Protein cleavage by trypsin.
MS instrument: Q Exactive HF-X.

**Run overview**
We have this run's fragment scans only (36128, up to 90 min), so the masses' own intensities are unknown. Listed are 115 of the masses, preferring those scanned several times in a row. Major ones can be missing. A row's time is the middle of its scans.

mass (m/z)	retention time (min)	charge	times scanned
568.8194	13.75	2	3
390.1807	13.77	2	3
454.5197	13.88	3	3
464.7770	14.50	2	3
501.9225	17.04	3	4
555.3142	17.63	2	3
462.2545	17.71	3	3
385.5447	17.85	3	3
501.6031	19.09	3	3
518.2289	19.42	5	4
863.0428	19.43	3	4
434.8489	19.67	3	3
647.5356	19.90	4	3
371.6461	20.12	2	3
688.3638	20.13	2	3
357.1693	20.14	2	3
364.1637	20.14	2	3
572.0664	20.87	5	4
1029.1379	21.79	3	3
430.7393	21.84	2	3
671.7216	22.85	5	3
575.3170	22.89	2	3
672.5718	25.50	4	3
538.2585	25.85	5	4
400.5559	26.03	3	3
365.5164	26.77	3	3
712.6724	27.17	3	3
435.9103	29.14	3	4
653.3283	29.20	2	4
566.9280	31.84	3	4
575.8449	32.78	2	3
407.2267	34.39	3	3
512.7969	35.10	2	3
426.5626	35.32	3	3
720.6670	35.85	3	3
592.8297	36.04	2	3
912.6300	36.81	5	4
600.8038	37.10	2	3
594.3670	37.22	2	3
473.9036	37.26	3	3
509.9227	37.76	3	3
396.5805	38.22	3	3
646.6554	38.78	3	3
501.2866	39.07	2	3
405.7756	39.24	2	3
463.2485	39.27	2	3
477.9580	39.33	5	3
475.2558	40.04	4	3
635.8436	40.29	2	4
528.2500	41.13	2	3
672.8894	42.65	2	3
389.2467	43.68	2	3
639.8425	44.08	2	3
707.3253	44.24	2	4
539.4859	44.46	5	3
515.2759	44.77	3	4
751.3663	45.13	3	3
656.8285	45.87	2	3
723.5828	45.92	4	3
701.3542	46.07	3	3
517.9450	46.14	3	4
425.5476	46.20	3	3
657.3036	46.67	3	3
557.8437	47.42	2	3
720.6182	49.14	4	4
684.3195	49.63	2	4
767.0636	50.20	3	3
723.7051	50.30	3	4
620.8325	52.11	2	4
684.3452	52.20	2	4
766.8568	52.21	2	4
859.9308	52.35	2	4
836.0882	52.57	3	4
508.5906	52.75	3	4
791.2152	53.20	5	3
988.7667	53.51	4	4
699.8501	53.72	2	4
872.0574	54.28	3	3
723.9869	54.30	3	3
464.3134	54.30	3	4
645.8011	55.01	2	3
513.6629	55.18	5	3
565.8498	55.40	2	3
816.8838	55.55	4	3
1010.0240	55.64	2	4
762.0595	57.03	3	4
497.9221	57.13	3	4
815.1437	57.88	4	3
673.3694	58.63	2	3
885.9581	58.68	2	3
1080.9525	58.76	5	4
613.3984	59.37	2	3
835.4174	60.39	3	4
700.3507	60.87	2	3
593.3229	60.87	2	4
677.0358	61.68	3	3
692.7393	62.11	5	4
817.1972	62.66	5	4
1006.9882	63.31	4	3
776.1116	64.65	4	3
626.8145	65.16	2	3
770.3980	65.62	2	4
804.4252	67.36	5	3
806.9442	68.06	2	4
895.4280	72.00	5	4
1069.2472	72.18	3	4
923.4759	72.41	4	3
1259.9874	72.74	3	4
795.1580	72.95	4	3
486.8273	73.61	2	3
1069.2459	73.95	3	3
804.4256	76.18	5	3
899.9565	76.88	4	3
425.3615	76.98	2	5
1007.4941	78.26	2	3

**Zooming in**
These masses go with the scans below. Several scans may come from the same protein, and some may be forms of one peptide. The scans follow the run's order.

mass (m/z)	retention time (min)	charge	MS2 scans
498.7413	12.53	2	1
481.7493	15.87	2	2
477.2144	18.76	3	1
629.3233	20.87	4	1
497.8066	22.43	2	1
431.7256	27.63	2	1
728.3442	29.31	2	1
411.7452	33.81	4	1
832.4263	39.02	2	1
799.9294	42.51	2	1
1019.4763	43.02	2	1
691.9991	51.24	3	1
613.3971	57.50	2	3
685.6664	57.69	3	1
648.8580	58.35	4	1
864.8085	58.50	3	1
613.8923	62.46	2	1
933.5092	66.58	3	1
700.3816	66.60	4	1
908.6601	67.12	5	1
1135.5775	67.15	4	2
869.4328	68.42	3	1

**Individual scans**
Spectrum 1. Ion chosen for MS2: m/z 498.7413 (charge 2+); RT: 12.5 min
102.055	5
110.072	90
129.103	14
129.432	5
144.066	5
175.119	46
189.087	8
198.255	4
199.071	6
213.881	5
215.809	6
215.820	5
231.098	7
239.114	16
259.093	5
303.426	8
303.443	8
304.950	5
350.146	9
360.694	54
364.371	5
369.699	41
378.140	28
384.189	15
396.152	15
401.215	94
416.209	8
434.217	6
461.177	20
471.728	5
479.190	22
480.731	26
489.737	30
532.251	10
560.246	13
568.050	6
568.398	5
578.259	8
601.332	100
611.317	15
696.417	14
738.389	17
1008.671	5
Fragment annotation: 175.119 y1 +R, 401.215 y3 +PE, 601.332 y5 +TV, 738.389 y6 +H, 369.699 y6++, 434.217 y7++ +E, 259.093 b2 +EE, 396.152 b3 +H, 384.189 y3-NH3, 360.694 y6-H2O++, 378.140 b3-H2O, 479.190 b4-H2O, 578.259 b5-H2O, 102.055 a1, 231.098 a2, 489.737 parent-H2O++, 239.114 int(HT), 110.072 immonium H
Suggested sequence: EEHTVPER (98%)

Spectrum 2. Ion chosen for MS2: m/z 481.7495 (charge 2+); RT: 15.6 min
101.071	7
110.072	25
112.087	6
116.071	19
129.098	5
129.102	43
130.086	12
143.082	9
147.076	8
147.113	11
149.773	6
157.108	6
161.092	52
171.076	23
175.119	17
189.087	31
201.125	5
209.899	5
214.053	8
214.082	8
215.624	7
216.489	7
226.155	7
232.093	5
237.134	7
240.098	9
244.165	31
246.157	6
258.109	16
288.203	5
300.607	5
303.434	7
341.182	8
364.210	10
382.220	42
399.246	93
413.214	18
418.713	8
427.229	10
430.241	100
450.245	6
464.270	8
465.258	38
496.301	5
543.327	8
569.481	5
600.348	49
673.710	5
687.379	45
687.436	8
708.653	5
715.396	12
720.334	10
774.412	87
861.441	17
Fragment annotation: 175.119 y1 +R, 246.157 y2 +A, 430.241 y4 +PS, 543.327 y5 +L, 600.348 y6 +G, 687.379 y7 +S, 774.412 y8 +S, 861.441 y9 +S, 189.087 b2 +TS, 157.108 y1-H2O, 413.214 y4-NH3, 171.076 b2-H2O, 258.109 b3-H2O, 161.092 a2, 214.082 int(SSG-H2O), 232.093 int(SSG), 112.087 immonium R-NH3
Suggested sequence: TSSSGLPSAR (99%)

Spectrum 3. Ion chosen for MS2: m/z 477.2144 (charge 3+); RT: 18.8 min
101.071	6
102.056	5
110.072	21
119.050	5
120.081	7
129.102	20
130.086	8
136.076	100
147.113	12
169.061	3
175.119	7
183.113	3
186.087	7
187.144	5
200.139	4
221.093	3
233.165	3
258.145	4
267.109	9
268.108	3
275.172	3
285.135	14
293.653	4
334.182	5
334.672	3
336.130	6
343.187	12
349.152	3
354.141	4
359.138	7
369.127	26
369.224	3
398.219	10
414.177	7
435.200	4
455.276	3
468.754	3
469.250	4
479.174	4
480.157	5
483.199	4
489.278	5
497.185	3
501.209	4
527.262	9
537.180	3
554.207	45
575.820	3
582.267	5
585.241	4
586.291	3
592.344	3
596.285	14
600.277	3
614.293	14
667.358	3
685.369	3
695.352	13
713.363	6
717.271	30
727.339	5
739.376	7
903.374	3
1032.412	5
Fragment annotation: 147.113 y1 +K, 369.127 y2 +C[Cysteinyl], 497.185 y3 +Q, 554.207 y4 +G, 717.271 y5 +Y, 359.138 y5++, 903.374 y7 +SV, 1032.412 y8 +E, 585.241 y9++ +H, 398.219 b3 +IFH, 527.262 b4 +E, 614.293 b5 +S, 713.363 b6 +V, 129.102 y1-H2O, 130.086 y1-NH3, 479.174 y3-H2O, 480.157 y3-NH3, 537.180 y4-NH3, 596.285 b5-H2O, 695.352 b6-H2O, 233.165 a2, 685.369 a6, 186.087 int(GQ), 221.093 int(YG), 267.109 int(HE), 285.135 int(FH), 336.130 int(HES-H2O), 349.152 int(YGQ), 354.141 int(HES), 414.177 int(FHE), 501.209 int(FHES), 101.071 immonium Q, 102.056 immonium E, 110.072 immonium H, 120.081 immonium F, 136.076 immonium Y
Suggested sequence: IFHESVYGQC[Cysteinyl]K (90%)

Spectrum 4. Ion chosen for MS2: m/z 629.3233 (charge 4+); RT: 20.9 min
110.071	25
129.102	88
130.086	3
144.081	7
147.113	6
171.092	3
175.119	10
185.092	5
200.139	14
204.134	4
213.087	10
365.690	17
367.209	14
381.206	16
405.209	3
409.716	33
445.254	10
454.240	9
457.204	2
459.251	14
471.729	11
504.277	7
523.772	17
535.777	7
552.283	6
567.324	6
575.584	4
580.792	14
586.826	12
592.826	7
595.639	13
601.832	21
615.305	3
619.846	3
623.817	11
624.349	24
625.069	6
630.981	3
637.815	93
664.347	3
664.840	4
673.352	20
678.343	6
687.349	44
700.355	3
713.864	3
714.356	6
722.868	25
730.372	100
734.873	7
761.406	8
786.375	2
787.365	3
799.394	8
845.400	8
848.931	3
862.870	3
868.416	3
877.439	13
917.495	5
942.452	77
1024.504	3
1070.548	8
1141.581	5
Fragment annotation: 175.119 y1 +R, 405.209 y3 +TE, 504.277 y4 +V, 730.372 y6 +PE, 365.690 y6++, 845.400 y7 +D, 942.452 y8 +P, 471.729 y8++, 1070.548 y9 +K, 535.777 y9++, 1141.581 y10 +A, 734.873 y14++, 799.394 y15++ +E, 848.931 y16++ +V, 877.439 y17++ +G, 630.981 y18+++ +H, 454.240 b4, 567.324 b5 +L, 624.349 b6 +G, 761.406 b7 +H, 381.206 b7++, 409.716 b8++ +G, 917.495 b9 +V, 459.251 b9++, 523.772 b10++ +E, 552.283 b11++ +G, 580.792 b12++ +G, 637.815 b13++ +N, 687.349 b14++ +V, 722.868 b15++ +A, 595.639 b18+++ +KPD, 615.305 y5-H2O, 678.343 b14-H2O++, 713.864 b15-H2O++, 714.356 b15-NH3++, 625.069 parent-NH3++++, 185.092 int(PD-CO), 200.139 int(AK), 213.087 int(PD), 110.071 immonium H
Suggested sequence: RAPELGHGVEGGNVAKPDPEVTER (99%)

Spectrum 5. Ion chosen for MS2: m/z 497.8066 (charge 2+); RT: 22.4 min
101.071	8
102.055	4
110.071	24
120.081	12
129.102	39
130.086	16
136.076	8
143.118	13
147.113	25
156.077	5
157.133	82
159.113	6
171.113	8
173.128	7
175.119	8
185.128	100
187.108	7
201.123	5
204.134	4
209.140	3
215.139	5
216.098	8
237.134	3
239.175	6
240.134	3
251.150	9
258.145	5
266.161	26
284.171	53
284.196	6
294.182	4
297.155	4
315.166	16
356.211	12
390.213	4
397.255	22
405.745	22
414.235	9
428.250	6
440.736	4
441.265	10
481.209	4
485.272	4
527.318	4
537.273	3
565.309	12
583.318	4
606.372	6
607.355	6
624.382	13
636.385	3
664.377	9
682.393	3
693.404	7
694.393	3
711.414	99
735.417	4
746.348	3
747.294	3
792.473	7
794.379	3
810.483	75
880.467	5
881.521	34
Fragment annotation: 147.113 y1 +K, 284.171 y2 +H, 397.255 y3 +I, 624.382 y5 +QV, 711.414 y6 +S, 356.211 y6++, 810.483 y7 +V, 405.745 y7++, 881.521 y8 +A, 441.265 y8++, 185.128 b2 +LA, 284.196 b3 +V, 129.102 y1-H2O, 130.086 y1-NH3, 266.161 y2-H2O, 607.355 y5-NH3, 693.404 y6-H2O, 694.393 y6-NH3, 792.473 y7-H2O, 157.133 a2, 143.118 int(AV-CO), 159.113 int(VS-CO), 171.113 int(AV), 187.108 int(VS), 216.098 int(SQ), 240.134 int(AVS-H2O), 251.150 int(IH), 258.145 int(AVS), 297.155 int(VSQ-H2O), 315.166 int(VSQ), 414.235 int(VSQV), 428.250 int(SQVI), 101.071 immonium Q, 110.071 immonium H
Suggested sequence: LAVSQVIHK (99%)

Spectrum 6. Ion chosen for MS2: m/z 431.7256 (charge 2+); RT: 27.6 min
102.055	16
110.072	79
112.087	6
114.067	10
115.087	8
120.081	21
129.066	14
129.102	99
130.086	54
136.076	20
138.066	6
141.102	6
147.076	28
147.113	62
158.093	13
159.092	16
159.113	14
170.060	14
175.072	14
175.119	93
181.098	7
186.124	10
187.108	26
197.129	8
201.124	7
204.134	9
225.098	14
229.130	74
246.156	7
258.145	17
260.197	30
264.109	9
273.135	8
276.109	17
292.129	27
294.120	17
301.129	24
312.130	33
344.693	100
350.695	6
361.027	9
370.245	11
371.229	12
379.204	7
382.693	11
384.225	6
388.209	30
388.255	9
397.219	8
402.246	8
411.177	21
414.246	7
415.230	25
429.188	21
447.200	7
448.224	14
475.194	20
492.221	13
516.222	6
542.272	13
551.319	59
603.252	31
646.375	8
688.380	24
Fragment annotation: 147.113 y1 +K, 260.197 y2 +L, 388.255 y3 +Q, 551.319 y4 +Y, 688.380 y5 +H, 344.693 y5++, 388.209 y6++ +S, 175.072 b2 +SS, 312.130 b3 +H, 475.194 b4 +Y, 603.252 b5 +Q, 129.102 y1-H2O, 130.086 y1-NH3, 370.245 y3-H2O, 371.229 y3-NH3, 379.204 y6-H2O++, 294.120 b3-H2O, 147.076 a2, 447.200 a4, 225.098 int(SH), 273.135 int(HY-CO), 292.129 int(YQ), 301.129 int(HY), 429.188 int(HYQ), 516.222 int(SHYQ), 542.272 int(HYQL), 110.072 immonium H, 136.076 immonium Y
Suggested sequence: SSHYQLK (99%)

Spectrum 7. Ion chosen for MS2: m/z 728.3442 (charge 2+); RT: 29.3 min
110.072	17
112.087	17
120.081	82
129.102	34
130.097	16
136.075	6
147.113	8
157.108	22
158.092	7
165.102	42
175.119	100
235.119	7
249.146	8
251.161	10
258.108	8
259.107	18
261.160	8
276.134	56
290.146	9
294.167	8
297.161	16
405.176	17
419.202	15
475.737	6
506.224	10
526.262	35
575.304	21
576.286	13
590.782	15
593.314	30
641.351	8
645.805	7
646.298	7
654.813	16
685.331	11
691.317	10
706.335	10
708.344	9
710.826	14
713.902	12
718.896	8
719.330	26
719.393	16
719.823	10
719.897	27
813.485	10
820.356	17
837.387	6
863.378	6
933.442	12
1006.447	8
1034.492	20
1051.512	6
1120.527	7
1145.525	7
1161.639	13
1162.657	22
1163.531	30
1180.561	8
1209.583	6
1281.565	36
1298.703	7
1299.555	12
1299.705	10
Fragment annotation: 175.119 y1 +R, 290.146 y2 +D, 593.314 y4 +FR, 708.344 y5 +D, 837.387 y6 +E, 419.202 y6++, 475.737 y7++ +L, 1051.512 y8 +T, 526.262 y8++, 1180.561 y9 +E, 590.782 y9++, 654.813 y10++ +Q, 276.134 b2 +FQ, 405.176 b3 +E, 506.224 b4 +T, 863.378 b7 +LED, 1281.565 b10 +FRD, 157.108 y1-H2O, 158.092 y1-NH3, 575.304 y4-H2O, 576.286 y4-NH3, 691.317 y5-NH3, 820.356 y6-NH3, 933.442 y7-NH3, 1034.492 y8-NH3, 1163.531 y9-NH3, 645.805 y10-H2O++, 646.298 y10-NH3++, 259.107 b2-NH3, 258.108 int(QE), 112.087 immonium R-NH3, 120.081 immonium F
Suggested sequence: FQETLEDFRDR (99%)

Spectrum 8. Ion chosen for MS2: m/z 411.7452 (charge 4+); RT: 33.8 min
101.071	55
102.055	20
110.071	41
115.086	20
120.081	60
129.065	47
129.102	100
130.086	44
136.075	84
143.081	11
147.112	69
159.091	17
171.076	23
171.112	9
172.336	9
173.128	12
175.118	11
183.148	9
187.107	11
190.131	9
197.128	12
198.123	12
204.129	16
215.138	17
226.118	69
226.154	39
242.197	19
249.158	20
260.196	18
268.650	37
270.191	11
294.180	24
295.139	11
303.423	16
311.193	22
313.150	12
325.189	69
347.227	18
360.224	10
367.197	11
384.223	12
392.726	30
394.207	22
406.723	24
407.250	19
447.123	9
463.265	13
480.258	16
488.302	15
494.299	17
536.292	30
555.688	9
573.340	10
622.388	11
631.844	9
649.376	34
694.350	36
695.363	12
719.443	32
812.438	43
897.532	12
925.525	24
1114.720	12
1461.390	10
Fragment annotation: 147.112 y1 +K, 260.196 y2 +I, 347.227 y3 +S, 494.299 y4 +F, 622.388 y5 +K, 719.443 y6 +P, 360.224 y6++, 270.191 b2 +RI, 407.250 b3 +H, 204.129 b3++, 536.292 b4 +E, 268.650 b4++, 649.376 b5 +L, 325.189 b5++, 812.438 b6 +Y, 406.723 b6++, 925.525 b7 +L, 463.265 b7++, 384.223 b9+++ +PK, 129.102 y1-H2O, 130.086 y1-NH3, 242.197 a2, 897.532 a7, 226.154 int(PK), 573.340 int(PKFSI), 102.055 immonium E, 110.071 immonium H, 120.081 immonium F, 136.075 immonium Y
Suggested sequence: RIHELYLPKFSIK (99%)

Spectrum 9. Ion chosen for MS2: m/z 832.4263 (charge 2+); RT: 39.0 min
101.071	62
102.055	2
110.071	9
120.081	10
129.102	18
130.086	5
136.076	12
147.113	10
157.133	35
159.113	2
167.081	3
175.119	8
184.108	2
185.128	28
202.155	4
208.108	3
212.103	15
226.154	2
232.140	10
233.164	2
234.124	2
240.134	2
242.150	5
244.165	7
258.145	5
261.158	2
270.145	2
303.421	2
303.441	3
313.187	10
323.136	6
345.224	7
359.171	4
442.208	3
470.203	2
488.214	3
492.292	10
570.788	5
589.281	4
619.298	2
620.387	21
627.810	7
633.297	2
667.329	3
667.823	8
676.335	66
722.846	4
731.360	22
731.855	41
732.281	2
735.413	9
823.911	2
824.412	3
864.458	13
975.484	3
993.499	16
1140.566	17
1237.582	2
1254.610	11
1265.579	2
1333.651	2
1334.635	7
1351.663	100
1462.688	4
Fragment annotation: 175.119 y1 +R, 232.140 y2 +G, 345.224 y3 +L, 492.292 y4 +F, 620.387 y5 +K, 735.413 y6 +D, 864.458 y7 +E, 993.499 y8 +E, 1140.566 y9 +F, 570.788 y9++, 1254.610 y10 +N, 627.810 y10++, 1351.663 y11 +P, 676.335 y11++, 185.128 b2 +AL, 313.187 b3 +Q, 975.484 y8-H2O, 1237.582 y10-NH3, 619.298 y10-NH3++, 1333.651 y11-H2O, 1334.635 y11-NH3, 667.329 y11-H2O++, 667.823 y11-NH3++, 1462.688 y12-NH3, 731.360 y12-H2O++, 731.855 y12-NH3++, 157.133 a2, 823.911 parent-NH3++, 184.108 int(PN-CO), 212.103 int(PN), 233.164 int(FL-CO), 242.150 int(LQ), 261.158 int(FL), 359.171 int(PNF), 488.214 int(PNFE), 732.281 int(PNFEED), 101.071 immonium Q, 102.055 immonium E, 120.081 immonium F, 824.412 parent-NH3++ isotope
Suggested sequence: ALQPNFEEDKFLGR (99%)

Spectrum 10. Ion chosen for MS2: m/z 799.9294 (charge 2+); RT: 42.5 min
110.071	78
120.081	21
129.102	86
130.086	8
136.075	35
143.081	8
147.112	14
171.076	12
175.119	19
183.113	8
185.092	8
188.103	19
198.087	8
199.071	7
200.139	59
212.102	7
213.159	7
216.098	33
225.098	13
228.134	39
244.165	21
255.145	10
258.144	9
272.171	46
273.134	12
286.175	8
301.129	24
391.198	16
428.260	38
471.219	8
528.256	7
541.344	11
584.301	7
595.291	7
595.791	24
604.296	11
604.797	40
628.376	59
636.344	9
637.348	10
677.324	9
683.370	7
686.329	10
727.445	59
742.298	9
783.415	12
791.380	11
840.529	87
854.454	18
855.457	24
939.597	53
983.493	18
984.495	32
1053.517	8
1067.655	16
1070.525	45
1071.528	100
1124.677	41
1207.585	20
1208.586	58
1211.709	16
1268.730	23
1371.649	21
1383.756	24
Fragment annotation: 175.119 y1 +R, 272.171 y2 +P, 428.260 y4 +GV, 541.344 y5 +I, 628.376 y6 +S, 727.445 y7 +V, 840.529 y8 +I, 939.597 y9 +V, 1067.655 y10 +Q, 1124.677 y11 +G, 1211.709 y12 +S, 1268.730 y13 +G, 1383.756 y14 +D, 216.098 b2 +NT, 255.145 y2-NH3, 683.370 y14-H2O++, 198.087 b2-H2O, 199.071 b2-NH3, 742.298 b8-NH3, 188.103 a2, 258.144 int(SIG)
Suggested sequence: NTDGSGQVIVSIGVPR (99%)

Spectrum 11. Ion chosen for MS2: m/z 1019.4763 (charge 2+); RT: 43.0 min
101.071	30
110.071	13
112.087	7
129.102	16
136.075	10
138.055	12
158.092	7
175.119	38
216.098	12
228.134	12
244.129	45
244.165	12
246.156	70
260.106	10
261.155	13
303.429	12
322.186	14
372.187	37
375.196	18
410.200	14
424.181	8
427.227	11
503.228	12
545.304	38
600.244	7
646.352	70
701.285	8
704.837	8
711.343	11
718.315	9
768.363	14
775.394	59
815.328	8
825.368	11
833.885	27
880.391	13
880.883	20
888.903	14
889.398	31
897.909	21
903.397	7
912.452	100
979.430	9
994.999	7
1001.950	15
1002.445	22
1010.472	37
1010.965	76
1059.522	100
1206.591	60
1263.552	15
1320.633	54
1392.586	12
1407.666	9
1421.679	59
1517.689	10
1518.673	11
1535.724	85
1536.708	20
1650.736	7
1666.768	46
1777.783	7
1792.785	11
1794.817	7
Fragment annotation: 175.119 y1 +R, 246.156 y2 +A, 375.196 y3 +E, 545.304 y5 +GL, 646.352 y6 +T, 775.394 y7 +E, 912.452 y8 +H, 1059.522 y9 +F, 1206.591 y10 +F, 1320.633 y11 +N, 1421.679 y12 +T, 711.343 y12++, 1535.724 y13 +N, 768.363 y13++, 1666.768 y14 +M, 833.885 y14++, 1794.817 y15 +Q, 897.909 y15++, 244.129 b3 +SGV, 372.187 b4 +Q, 503.228 b5 +M, 718.315 b7 +NT, 979.430 b9 +NF, 1263.552 b11 +FH, 1792.785 b16, 158.092 y1-NH3, 825.368 y14-NH3++, 1777.783 y15-NH3, 888.903 y15-H2O++, 889.398 y15-NH3++, 600.244 b6-NH3, 701.285 b7-NH3, 815.328 b8-NH3, 1010.472 parent-H2O++, 1010.965 parent-NH3++, 216.098 int(NT), 228.134 int(VQ), 260.106 int(QM), 101.071 immonium Q, 110.071 immonium H, 112.087 immonium R-NH3
Suggested sequence: SGVQMNTNFFHETGLEAR (99%)

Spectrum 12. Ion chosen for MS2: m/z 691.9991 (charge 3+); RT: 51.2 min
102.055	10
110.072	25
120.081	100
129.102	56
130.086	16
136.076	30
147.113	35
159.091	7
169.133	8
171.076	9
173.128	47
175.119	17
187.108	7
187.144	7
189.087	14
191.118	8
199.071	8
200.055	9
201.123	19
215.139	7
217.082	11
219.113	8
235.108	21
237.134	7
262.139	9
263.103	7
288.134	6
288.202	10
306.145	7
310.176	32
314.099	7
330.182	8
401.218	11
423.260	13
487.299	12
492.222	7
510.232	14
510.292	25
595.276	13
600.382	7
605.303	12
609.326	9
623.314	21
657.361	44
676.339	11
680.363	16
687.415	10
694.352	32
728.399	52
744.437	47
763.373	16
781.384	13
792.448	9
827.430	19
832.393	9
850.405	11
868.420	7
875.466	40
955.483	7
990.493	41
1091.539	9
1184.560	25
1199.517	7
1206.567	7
Fragment annotation: 147.113 y1 +K, 310.176 y2 +Y, 423.260 y3 +L, 510.292 y4 +S, 657.361 y5 +F, 728.399 y6 +A, 875.466 y7 +F, 990.493 y8 +D, 1091.539 y9 +T, 1206.567 y10 +N[Deamidated], 510.232 b5, 623.314 b6 +L, 694.352 b7 +A, 781.384 b8 +S, 868.420 b9 +S, 492.222 b10++ +N[Deamidated], 1199.517 b12 +TD, 129.102 y1-H2O, 130.086 y1-NH3, 595.276 y10-NH3++, 605.303 b6-H2O, 676.339 b7-H2O, 763.373 b8-H2O, 850.405 b9-H2O, 187.108 a2, 173.128 int(SL-CO), 187.144 int(TL-CO), 189.087 int(N[Deamidated]T-CO), 191.118 int(FA-CO), 199.071 int(N[Deamidated]T-H2O), 201.123 int(SL), 215.139 int(TL), 217.082 int(N[Deamidated]T), 219.113 int(FA), 235.108 int(FS), 263.103 int(DF), 288.134 int(AFS-H2O), 306.145 int(AFS), 110.072 immonium H, 120.081 immonium F, 136.076 immonium Y
Suggested sequence: VDGHTLASSN[Deamidated]TDFAFSLYK (90%)

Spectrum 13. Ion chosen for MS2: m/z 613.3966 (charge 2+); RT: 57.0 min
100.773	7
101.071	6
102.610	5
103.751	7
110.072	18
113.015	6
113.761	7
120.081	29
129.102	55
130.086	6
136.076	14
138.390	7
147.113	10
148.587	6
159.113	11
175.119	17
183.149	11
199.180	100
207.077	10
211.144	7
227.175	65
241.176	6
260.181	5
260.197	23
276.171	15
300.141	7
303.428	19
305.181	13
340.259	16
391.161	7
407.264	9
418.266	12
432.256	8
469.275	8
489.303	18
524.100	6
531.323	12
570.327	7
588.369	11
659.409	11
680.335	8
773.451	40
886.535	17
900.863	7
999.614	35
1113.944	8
Fragment annotation: 147.113 y1 +K, 305.181 y3 +SA, 418.266 y4 +L, 489.303 y5 +A, 588.369 y6 +V, 659.409 y7 +A, 773.451 y8 +N, 886.535 y9 +L, 999.614 y10 +L, 227.175 b2 +LI, 340.259 b3 +L, 129.102 y1-H2O, 130.086 y1-NH3, 199.180 a2
Suggested sequence: LILLNAVALSAK (99%)

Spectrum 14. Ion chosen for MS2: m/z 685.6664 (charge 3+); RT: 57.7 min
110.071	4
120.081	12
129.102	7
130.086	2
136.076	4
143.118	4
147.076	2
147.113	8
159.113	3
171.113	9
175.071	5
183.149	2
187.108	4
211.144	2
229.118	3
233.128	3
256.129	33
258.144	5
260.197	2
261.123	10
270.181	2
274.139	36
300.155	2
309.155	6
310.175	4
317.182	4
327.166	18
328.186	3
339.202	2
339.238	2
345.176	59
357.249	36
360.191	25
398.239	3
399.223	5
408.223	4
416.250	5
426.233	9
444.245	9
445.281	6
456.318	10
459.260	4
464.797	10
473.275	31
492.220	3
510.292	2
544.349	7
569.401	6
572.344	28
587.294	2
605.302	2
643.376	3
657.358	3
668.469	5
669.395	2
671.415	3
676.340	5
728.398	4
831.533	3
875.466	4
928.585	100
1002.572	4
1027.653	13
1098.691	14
Fragment annotation: 147.113 y1 +K, 310.175 y2 +Y, 510.292 y4 +SL, 657.358 y5 +F, 728.398 y6 +A, 875.466 y7 +F, 492.220 b5, 605.302 b6 +L, 676.340 b7 +A, 129.102 y1-H2O, 130.086 y1-NH3, 147.076 y2-NH3++, 587.294 b6-H2O, 110.071 immonium H, 120.081 immonium F, 136.076 immonium Y
Suggested sequence: VD[Dehydrated]GHTLASSNTDFAFSLYK (20%); alternatively VDGHT[Dehydrated]LASSNTDFAFSLYK (15%); alternatively something else (65%)
Positional isomers that this scan does not fully resolve.

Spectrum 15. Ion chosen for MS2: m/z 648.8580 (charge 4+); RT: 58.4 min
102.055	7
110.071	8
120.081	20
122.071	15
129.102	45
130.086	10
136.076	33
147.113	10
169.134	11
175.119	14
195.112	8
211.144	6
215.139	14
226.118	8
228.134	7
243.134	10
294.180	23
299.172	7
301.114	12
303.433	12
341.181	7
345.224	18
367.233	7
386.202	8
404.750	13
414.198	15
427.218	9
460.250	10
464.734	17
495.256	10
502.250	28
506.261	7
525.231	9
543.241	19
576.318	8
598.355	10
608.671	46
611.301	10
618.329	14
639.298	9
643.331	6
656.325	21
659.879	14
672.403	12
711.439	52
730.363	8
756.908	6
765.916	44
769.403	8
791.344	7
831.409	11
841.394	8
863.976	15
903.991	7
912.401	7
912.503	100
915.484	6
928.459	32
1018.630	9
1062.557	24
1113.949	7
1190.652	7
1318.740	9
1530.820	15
Fragment annotation: 175.119 y1 +R, 345.224 y3 +AV, 460.250 y4 +D, 672.403 y6 +LV, 915.484 y8 +QD, 1062.557 y9 +F, 1190.652 y10 +K, 1318.740 y11 +K, 659.879 y11++, 1530.820 y13 +PD, 863.976 y15++ +PV, 576.318 y15+++, 912.503 y16++ +P, 608.671 y16+++, 243.134 b2 +IE, 543.241 b5 +DAN, 656.325 b6 +L, 769.403 b7 +I, 756.908 y13-H2O++, 903.991 y16-NH3++, 525.231 b5-H2O, 639.298 b6-NH3, 215.139 a2, 195.112 int(PP), 211.144 int(IP), 228.134 int(NL), 294.180 int(PPV), 299.172 int(ANL), 301.114 int(DAN), 341.181 int(PDK), 414.198 int(DANL), 506.261 int(PPVPD), 102.055 immonium E, 120.081 immonium F
Suggested sequence: IEDANLIPPVPDKKFQDLVDAVR (99%)

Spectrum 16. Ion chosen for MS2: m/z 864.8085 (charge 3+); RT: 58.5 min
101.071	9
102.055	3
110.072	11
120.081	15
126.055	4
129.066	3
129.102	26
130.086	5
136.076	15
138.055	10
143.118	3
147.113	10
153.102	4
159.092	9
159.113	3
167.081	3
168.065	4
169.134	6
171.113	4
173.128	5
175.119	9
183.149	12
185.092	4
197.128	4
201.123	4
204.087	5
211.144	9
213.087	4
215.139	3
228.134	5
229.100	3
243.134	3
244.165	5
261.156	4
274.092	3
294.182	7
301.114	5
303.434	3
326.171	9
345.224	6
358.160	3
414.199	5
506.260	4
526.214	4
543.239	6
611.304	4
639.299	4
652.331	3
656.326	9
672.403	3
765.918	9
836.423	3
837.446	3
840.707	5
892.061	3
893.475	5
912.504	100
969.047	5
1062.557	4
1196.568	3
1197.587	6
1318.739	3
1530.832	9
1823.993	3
The same neutral mass as scan 15, in a different charge state and at about the same time. Recurring here: that scan's b5, b6, y1, y3, y6, y9, y11 and y16++.
Fragment annotation: 175.119 y1 +R, 345.224 y3 +AV, 672.403 y6 +LVD, 1062.557 y9 +FQD, 1318.739 y11 +KK, 1823.993 y16, 912.504 y16++, 969.047 y17++ +I, 243.134 b2 +IE, 358.160 b3 +D, 543.239 b5 +AN, 656.326 b6 +L, 526.214 b5-NH3, 639.299 b6-NH3, 215.139 a2, 143.118 int(AV-CO), 169.134 int(PV-CO), 171.113 int(AV), 183.149 int(IP-CO), 185.092 int(PD-CO), 197.128 int(PV), 211.144 int(IP), 213.087 int(PD), 228.134 int(NL), 294.182 int(PPV), 301.114 int(DAN), 414.199 int(DANL), 506.260 int(PPVPD), 101.071 immonium Q, 102.055 immonium E, 120.081 immonium F
Suggested sequence: IEDANLIPPVPDKKFQDLVDAVR (90%)

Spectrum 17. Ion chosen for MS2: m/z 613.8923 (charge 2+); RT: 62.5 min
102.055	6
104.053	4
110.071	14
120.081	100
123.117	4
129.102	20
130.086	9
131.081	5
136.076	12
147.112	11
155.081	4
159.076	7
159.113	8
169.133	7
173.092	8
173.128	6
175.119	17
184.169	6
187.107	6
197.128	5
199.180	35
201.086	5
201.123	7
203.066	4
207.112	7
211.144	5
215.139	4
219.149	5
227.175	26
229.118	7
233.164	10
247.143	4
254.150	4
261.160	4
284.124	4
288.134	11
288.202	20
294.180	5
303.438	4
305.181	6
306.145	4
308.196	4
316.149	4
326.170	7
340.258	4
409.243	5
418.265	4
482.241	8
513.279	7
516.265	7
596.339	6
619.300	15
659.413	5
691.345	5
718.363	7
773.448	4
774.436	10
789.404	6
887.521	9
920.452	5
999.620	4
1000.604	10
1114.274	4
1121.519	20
Against scan 13, the neutral mass is about 0.99 Da heavier. The peaks in common include scan 13's b2, b3, y1, y3, y4 and y7. Shifted by that mass: that scan's y8 to 774.436, y9 to 887.521, y10 to 1000.604.
Fragment annotation: 147.112 y1 +K, 305.181 y3 +SA, 418.265 y4 +L, 659.413 y7 +AVA, 774.436 y8 +N[Deamidated], 887.521 y9 +L, 1000.604 y10 +L, 227.175 b2 +LI, 340.258 b3 +L, 129.102 y1-H2O, 130.086 y1-NH3, 201.123 y2-NH3, 199.180 a2
Suggested sequence: LILLN[Deamidated]AVALSAK (98%)

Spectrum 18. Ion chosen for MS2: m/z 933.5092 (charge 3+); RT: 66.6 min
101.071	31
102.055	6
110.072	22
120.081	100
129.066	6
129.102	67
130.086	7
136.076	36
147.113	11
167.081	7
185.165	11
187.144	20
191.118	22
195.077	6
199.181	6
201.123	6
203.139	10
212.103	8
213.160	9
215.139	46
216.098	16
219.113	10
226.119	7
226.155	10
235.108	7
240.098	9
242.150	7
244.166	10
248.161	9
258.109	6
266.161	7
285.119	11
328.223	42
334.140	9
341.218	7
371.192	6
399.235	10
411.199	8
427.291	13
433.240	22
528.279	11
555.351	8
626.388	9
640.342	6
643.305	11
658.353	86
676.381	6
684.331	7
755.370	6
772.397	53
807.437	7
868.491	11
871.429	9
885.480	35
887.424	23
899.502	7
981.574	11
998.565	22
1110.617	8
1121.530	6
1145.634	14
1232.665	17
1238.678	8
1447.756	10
Fragment annotation: 147.113 y1 +K, 248.161 y2 +T, 433.240 y4 +GQ, 658.353 y6 +PQ, 772.397 y7 +N, 885.480 y8 +L, 998.565 y9 +L, 1145.634 y10 +F, 1232.665 y11 +S, 1447.756 y13 +SQ, 215.139 b2 +TL, 328.223 b3 +L, 427.291 b4 +V, 555.351 b5 +Q, 626.388 b6 +A, 868.491 b9 +GGQ, 981.574 b10 +I, 1110.617 b11 +E, 1238.678 b12 +Q, 129.102 y1-H2O, 130.086 y1-NH3, 640.342 y6-H2O, 755.370 y7-NH3, 187.144 a2, 129.066 int(AG), 185.165 int(LV-CO), 201.123 int(IS), 212.103 int(NP), 213.160 int(LV), 216.098 int(SQ), 226.119 int(PQ), 235.108 int(SF), 240.098 int(EQ-H2O), 242.150 int(QI), 258.109 int(EQ), 341.218 int(LVQ), 371.192 int(QIE), 411.199 int(PQGQ), 101.071 immonium Q, 102.055 immonium E, 120.081 immonium F
Suggested sequence: TLLVQAGGQIEQISQSFLLNPQGQTK (99%)

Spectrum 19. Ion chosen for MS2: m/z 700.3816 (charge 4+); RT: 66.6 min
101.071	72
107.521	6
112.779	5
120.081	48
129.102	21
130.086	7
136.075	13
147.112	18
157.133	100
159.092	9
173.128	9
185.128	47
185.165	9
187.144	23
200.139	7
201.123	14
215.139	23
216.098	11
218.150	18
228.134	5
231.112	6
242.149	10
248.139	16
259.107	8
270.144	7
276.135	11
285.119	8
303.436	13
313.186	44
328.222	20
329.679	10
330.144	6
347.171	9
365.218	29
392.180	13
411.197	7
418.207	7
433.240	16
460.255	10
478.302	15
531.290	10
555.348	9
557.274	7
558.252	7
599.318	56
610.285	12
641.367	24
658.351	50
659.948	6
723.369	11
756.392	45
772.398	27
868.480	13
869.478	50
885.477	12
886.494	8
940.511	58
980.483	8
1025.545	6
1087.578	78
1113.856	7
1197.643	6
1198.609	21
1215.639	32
Same neutral mass as scan 18, at another charge and at about the same time. Shared peaks include scan 18's b3, b5, b9, y1, y4, y6, y7 and y8.
Fragment annotation: 147.112 y1 +K, 433.240 y4 +GQT, 658.351 y6 +PQ, 329.679 y6++, 772.398 y7 +N, 885.477 y8 +L, 215.139 b2 +TL, 328.222 b3 +L, 555.348 b5 +VQ, 868.480 b9, 129.102 y1-H2O, 130.086 y1-NH3, 1215.639 y11-NH3, 187.144 a2, 411.197 int(PQGQ), 101.071 immonium Q, 120.081 immonium F
Suggested sequence: TLLVQAGGQIEQISQSFLLNPQGQTK (90%)
Probable second peptide in the scan: AIQFALDYLFAK [z=2] - 185.128 b2, 218.150 y2, 313.186 b3, 365.218 y3, 460.255 b4, 478.302 y4, 531.290 b5, 641.367 y5, 756.392 y6, 869.478 y7, 940.511 y8, 1087.578 y9

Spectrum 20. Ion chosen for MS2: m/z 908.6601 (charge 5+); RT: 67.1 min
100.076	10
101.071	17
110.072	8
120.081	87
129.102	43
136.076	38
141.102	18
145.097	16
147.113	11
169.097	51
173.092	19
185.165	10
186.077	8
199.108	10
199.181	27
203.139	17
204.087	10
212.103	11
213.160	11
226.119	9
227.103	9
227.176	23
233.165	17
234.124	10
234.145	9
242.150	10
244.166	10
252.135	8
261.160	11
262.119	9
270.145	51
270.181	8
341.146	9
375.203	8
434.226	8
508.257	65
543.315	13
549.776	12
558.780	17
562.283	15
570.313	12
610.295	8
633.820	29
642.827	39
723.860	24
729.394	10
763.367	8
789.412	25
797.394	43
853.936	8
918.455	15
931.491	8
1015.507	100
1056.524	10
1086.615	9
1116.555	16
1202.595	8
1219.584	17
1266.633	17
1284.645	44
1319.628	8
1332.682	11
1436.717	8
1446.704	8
Fragment annotation: 147.113 y1 +K, 234.145 y2 +S, 434.226 y4 +EA, 562.283 y5 +Q, 789.412 y7 +NI, 918.455 y8 +E, 1015.507 y9 +P, 508.257 y9++, 1116.555 y10 +T, 558.780 y10++, 1284.645 y12 +PA, 642.827 y12++, 227.176 b2 +IL, 570.313 b5 +EDV, 1056.524 b9, 1219.584 b10 +Y, 610.295 b10++, 1332.682 b11 +L, 1446.704 b12 +N, 723.860 b12++, 797.394 b13++ +F, 853.936 b14++ +I, 129.102 y1-H2O, 549.776 y10-H2O++, 1266.633 y12-H2O, 633.820 y12-H2O++, 199.181 a2, 141.102 int(PA-CO), 145.097 int(AT-CO), 169.097 int(PA), 173.092 int(AT), 185.165 int(LV-CO), 199.108 int(TP), 213.160 int(LV), 227.103 int(PE), 233.165 int(FI-CO), 234.124 int(NF-CO), 242.150 int(IQ), 252.135 int(PAT-H2O), 261.160 int(FI), 262.119 int(NF), 270.145 int(PAT), 341.146 int(PEN), 375.203 int(LNF), 101.071 immonium Q, 120.081 immonium F, 136.076 immonium Y
Suggested sequence: ILEDVKQDDYLNFILFSGDVTTWKDSLVPATPENIQEASK (90%)

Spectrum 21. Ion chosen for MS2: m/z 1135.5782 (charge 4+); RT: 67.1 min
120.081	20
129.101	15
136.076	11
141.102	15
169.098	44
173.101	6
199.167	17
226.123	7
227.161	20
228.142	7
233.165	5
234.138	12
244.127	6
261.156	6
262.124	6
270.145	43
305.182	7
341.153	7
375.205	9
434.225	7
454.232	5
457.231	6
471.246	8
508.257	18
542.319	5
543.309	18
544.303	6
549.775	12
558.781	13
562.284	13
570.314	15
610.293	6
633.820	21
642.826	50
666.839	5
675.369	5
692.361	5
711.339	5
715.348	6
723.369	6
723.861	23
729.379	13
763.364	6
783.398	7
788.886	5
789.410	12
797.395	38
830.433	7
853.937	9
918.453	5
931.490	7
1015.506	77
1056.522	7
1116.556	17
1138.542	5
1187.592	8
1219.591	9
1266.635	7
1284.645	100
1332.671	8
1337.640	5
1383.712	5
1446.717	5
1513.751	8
Same neutral mass as scan 20, at another charge and at about the same time. The peaks in common include that scan's y7, y8, y9, y9++, y10, y10++, y12 and y12++.
Fragment annotation: 305.182 y3 +ASK, 434.225 y4 +E, 562.284 y5 +Q, 675.369 y6 +I, 789.410 y7 +N, 918.453 y8 +E, 1015.506 y9 +P, 508.257 y9++, 1116.556 y10 +T, 558.781 y10++, 1187.592 y11 +A, 1284.645 y12 +P, 642.826 y12++, 1383.712 y13 +V, 692.361 y13++, 471.246 b4, 570.314 b5 +V, 1056.522 b9, 1219.591 b10 +Y, 610.293 b10++, 1332.671 b11 +L, 666.839 b11++, 1446.717 b12 +N, 723.861 b12++, 797.395 b13++ +F, 853.937 b14++ +I, 129.101 y1-H2O, 549.775 y10-H2O++, 1266.635 y12-H2O, 633.820 y12-H2O++, 715.348 b12-NH3++, 788.886 b13-NH3++, 1513.751 b26-NH3++, 542.319 a5, 141.102 int(PA-CO), 169.098 int(PA), 270.145 int(PAT), 375.205 int(LNF), 454.232 int(PENI), 457.231 int(LEDV), 120.081 immonium F, 136.076 immonium Y
Suggested sequence: ILEDVKQDDYLNFILFSGDVTTWKDSLVPATPENIQEASK (90%)

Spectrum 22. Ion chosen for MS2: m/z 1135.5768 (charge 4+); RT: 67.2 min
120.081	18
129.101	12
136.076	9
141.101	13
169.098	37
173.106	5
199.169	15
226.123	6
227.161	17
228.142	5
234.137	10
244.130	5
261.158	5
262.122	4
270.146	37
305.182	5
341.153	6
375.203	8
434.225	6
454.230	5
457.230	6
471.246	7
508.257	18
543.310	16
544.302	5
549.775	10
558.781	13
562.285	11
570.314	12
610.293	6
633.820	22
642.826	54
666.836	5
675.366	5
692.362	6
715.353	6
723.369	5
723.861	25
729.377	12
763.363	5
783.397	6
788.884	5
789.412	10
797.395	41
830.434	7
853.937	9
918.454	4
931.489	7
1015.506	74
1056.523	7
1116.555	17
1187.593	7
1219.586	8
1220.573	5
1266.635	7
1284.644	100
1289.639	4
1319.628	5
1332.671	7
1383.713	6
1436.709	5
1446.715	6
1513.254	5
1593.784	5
The same precursor as scan 21 and at about the same time. The peaks in common include that scan's y9++, y10, y10++, y11, y12, y12++, y13 and y13++.
Fragment annotation: 305.182 y3 +ASK, 434.225 y4 +E, 562.285 y5 +Q, 675.366 y6 +I, 789.412 y7 +N, 918.454 y8 +E, 1015.506 y9 +P, 508.257 y9++, 1116.555 y10 +T, 558.781 y10++, 1187.593 y11 +A, 1284.644 y12 +P, 642.826 y12++, 1383.713 y13 +V, 692.362 y13++, 471.246 b4, 570.314 b5 +V, 1056.523 b9, 1219.586 b10 +Y, 610.293 b10++, 1332.671 b11 +L, 666.836 b11++, 1446.715 b12 +N, 723.861 b12++, 1593.784 b13 +F, 797.395 b13++, 853.937 b14++ +I, 129.101 y1-H2O, 549.775 y10-H2O++, 1266.635 y12-H2O, 633.820 y12-H2O++, 715.353 b12-NH3++, 788.884 b13-NH3++, 1513.254 b26-H2O++, 141.101 int(PA-CO), 169.098 int(PA), 244.130 int(KD), 261.158 int(FI), 270.146 int(PAT), 375.203 int(LNF), 454.230 int(PENI), 457.230 int(LEDV), 120.081 immonium F, 136.076 immonium Y
Suggested sequence: ILEDVKQDDYLNFILFSGDVTTWKDSLVPATPENIQEASK (90%)

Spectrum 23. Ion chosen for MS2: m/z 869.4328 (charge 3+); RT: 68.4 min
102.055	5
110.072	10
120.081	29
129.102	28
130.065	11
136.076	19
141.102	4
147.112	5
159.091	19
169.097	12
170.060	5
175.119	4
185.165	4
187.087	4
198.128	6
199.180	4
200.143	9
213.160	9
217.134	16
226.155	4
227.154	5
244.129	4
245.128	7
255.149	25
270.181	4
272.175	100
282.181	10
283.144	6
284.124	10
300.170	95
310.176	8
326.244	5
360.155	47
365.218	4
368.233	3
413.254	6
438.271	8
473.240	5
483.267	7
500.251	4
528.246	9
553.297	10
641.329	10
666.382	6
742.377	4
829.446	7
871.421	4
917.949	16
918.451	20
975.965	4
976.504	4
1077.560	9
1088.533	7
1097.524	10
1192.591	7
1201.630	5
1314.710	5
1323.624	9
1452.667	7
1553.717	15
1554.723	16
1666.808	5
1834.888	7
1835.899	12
Fragment annotation: 147.112 y1 +K, 310.176 y2 +Y, 438.271 y3 +K, 553.297 y4 +D, 666.382 y5 +L, 829.446 y6 +Y, 976.504 y7 +F, 1077.560 y8 +T, 1192.591 y9 +D, 1323.624 y10 +M, 1452.667 y11 +E, 1553.717 y12 +T, 1666.808 y13 +L, 1834.888 y15 +PA, 917.949 y15++, 1097.524 y18++ +PFD, 300.170 b2 +WL, 413.254 b3 +I, 129.102 y1-H2O, 272.175 a2, 141.102 int(PA-CO), 169.097 int(PA), 217.134 int(PF-CO), 244.129 int(DK), 245.128 int(PF), 282.181 int(PAL), 284.124 int(DPA), 360.155 int(PFD), 473.240 int(IPFD), 528.246 int(PFDPA), 641.329 int(PFDPAL), 102.055 immonium E, 120.081 immonium F, 136.076 immonium Y, 159.091 immonium W, 918.451 y15++ isotope, 1554.723 y12 isotope, 1835.899 y15 isotope
Suggested sequence: WLIPFDPALTEMDTFYLDKYK (99%)

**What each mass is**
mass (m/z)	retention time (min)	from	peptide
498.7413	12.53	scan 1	EEHTVPER
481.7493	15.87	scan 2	TSSSGLPSAR
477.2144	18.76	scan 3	IFHESVYGQC[Cysteinyl]K
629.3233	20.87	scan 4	RAPELGHGVEGGNVAKPDPEVTER
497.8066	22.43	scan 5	LAVSQVIHK
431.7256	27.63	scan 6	SSHYQLK
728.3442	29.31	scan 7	FQETLEDFRDR
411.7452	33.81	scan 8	RIHELYLPKFSIK
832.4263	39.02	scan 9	ALQPNFEEDKFLGR
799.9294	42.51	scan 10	NTDGSGQVIVSIGVPR
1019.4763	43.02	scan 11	SGVQMNTNFFHETGLEAR
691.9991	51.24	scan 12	VDGHTLASSN[Deamidated]TDFAFSLYK
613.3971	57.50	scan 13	LILLNAVALSAK
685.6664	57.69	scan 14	VD[Dehydrated]GHTLASSNTDFAFSLYK (only a guess)
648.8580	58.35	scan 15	IEDANLIPPVPDKKFQDLVDAVR
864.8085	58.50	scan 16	IEDANLIPPVPDKKFQDLVDAVR
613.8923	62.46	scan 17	LILLN[Deamidated]AVALSAK
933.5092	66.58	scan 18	TLLVQAGGQIEQISQSFLLNPQGQTK
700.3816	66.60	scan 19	TLLVQAGGQIEQISQSFLLNPQGQTK
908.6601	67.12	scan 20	ILEDVKQDDYLNFILFSGDVTTWKDSLVPATPENIQEASK
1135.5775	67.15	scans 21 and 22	ILEDVKQDDYLNFILFSGDVTTWKDSLVPATPENIQEASK
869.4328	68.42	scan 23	WLIPFDPALTEMDTFYLDKYK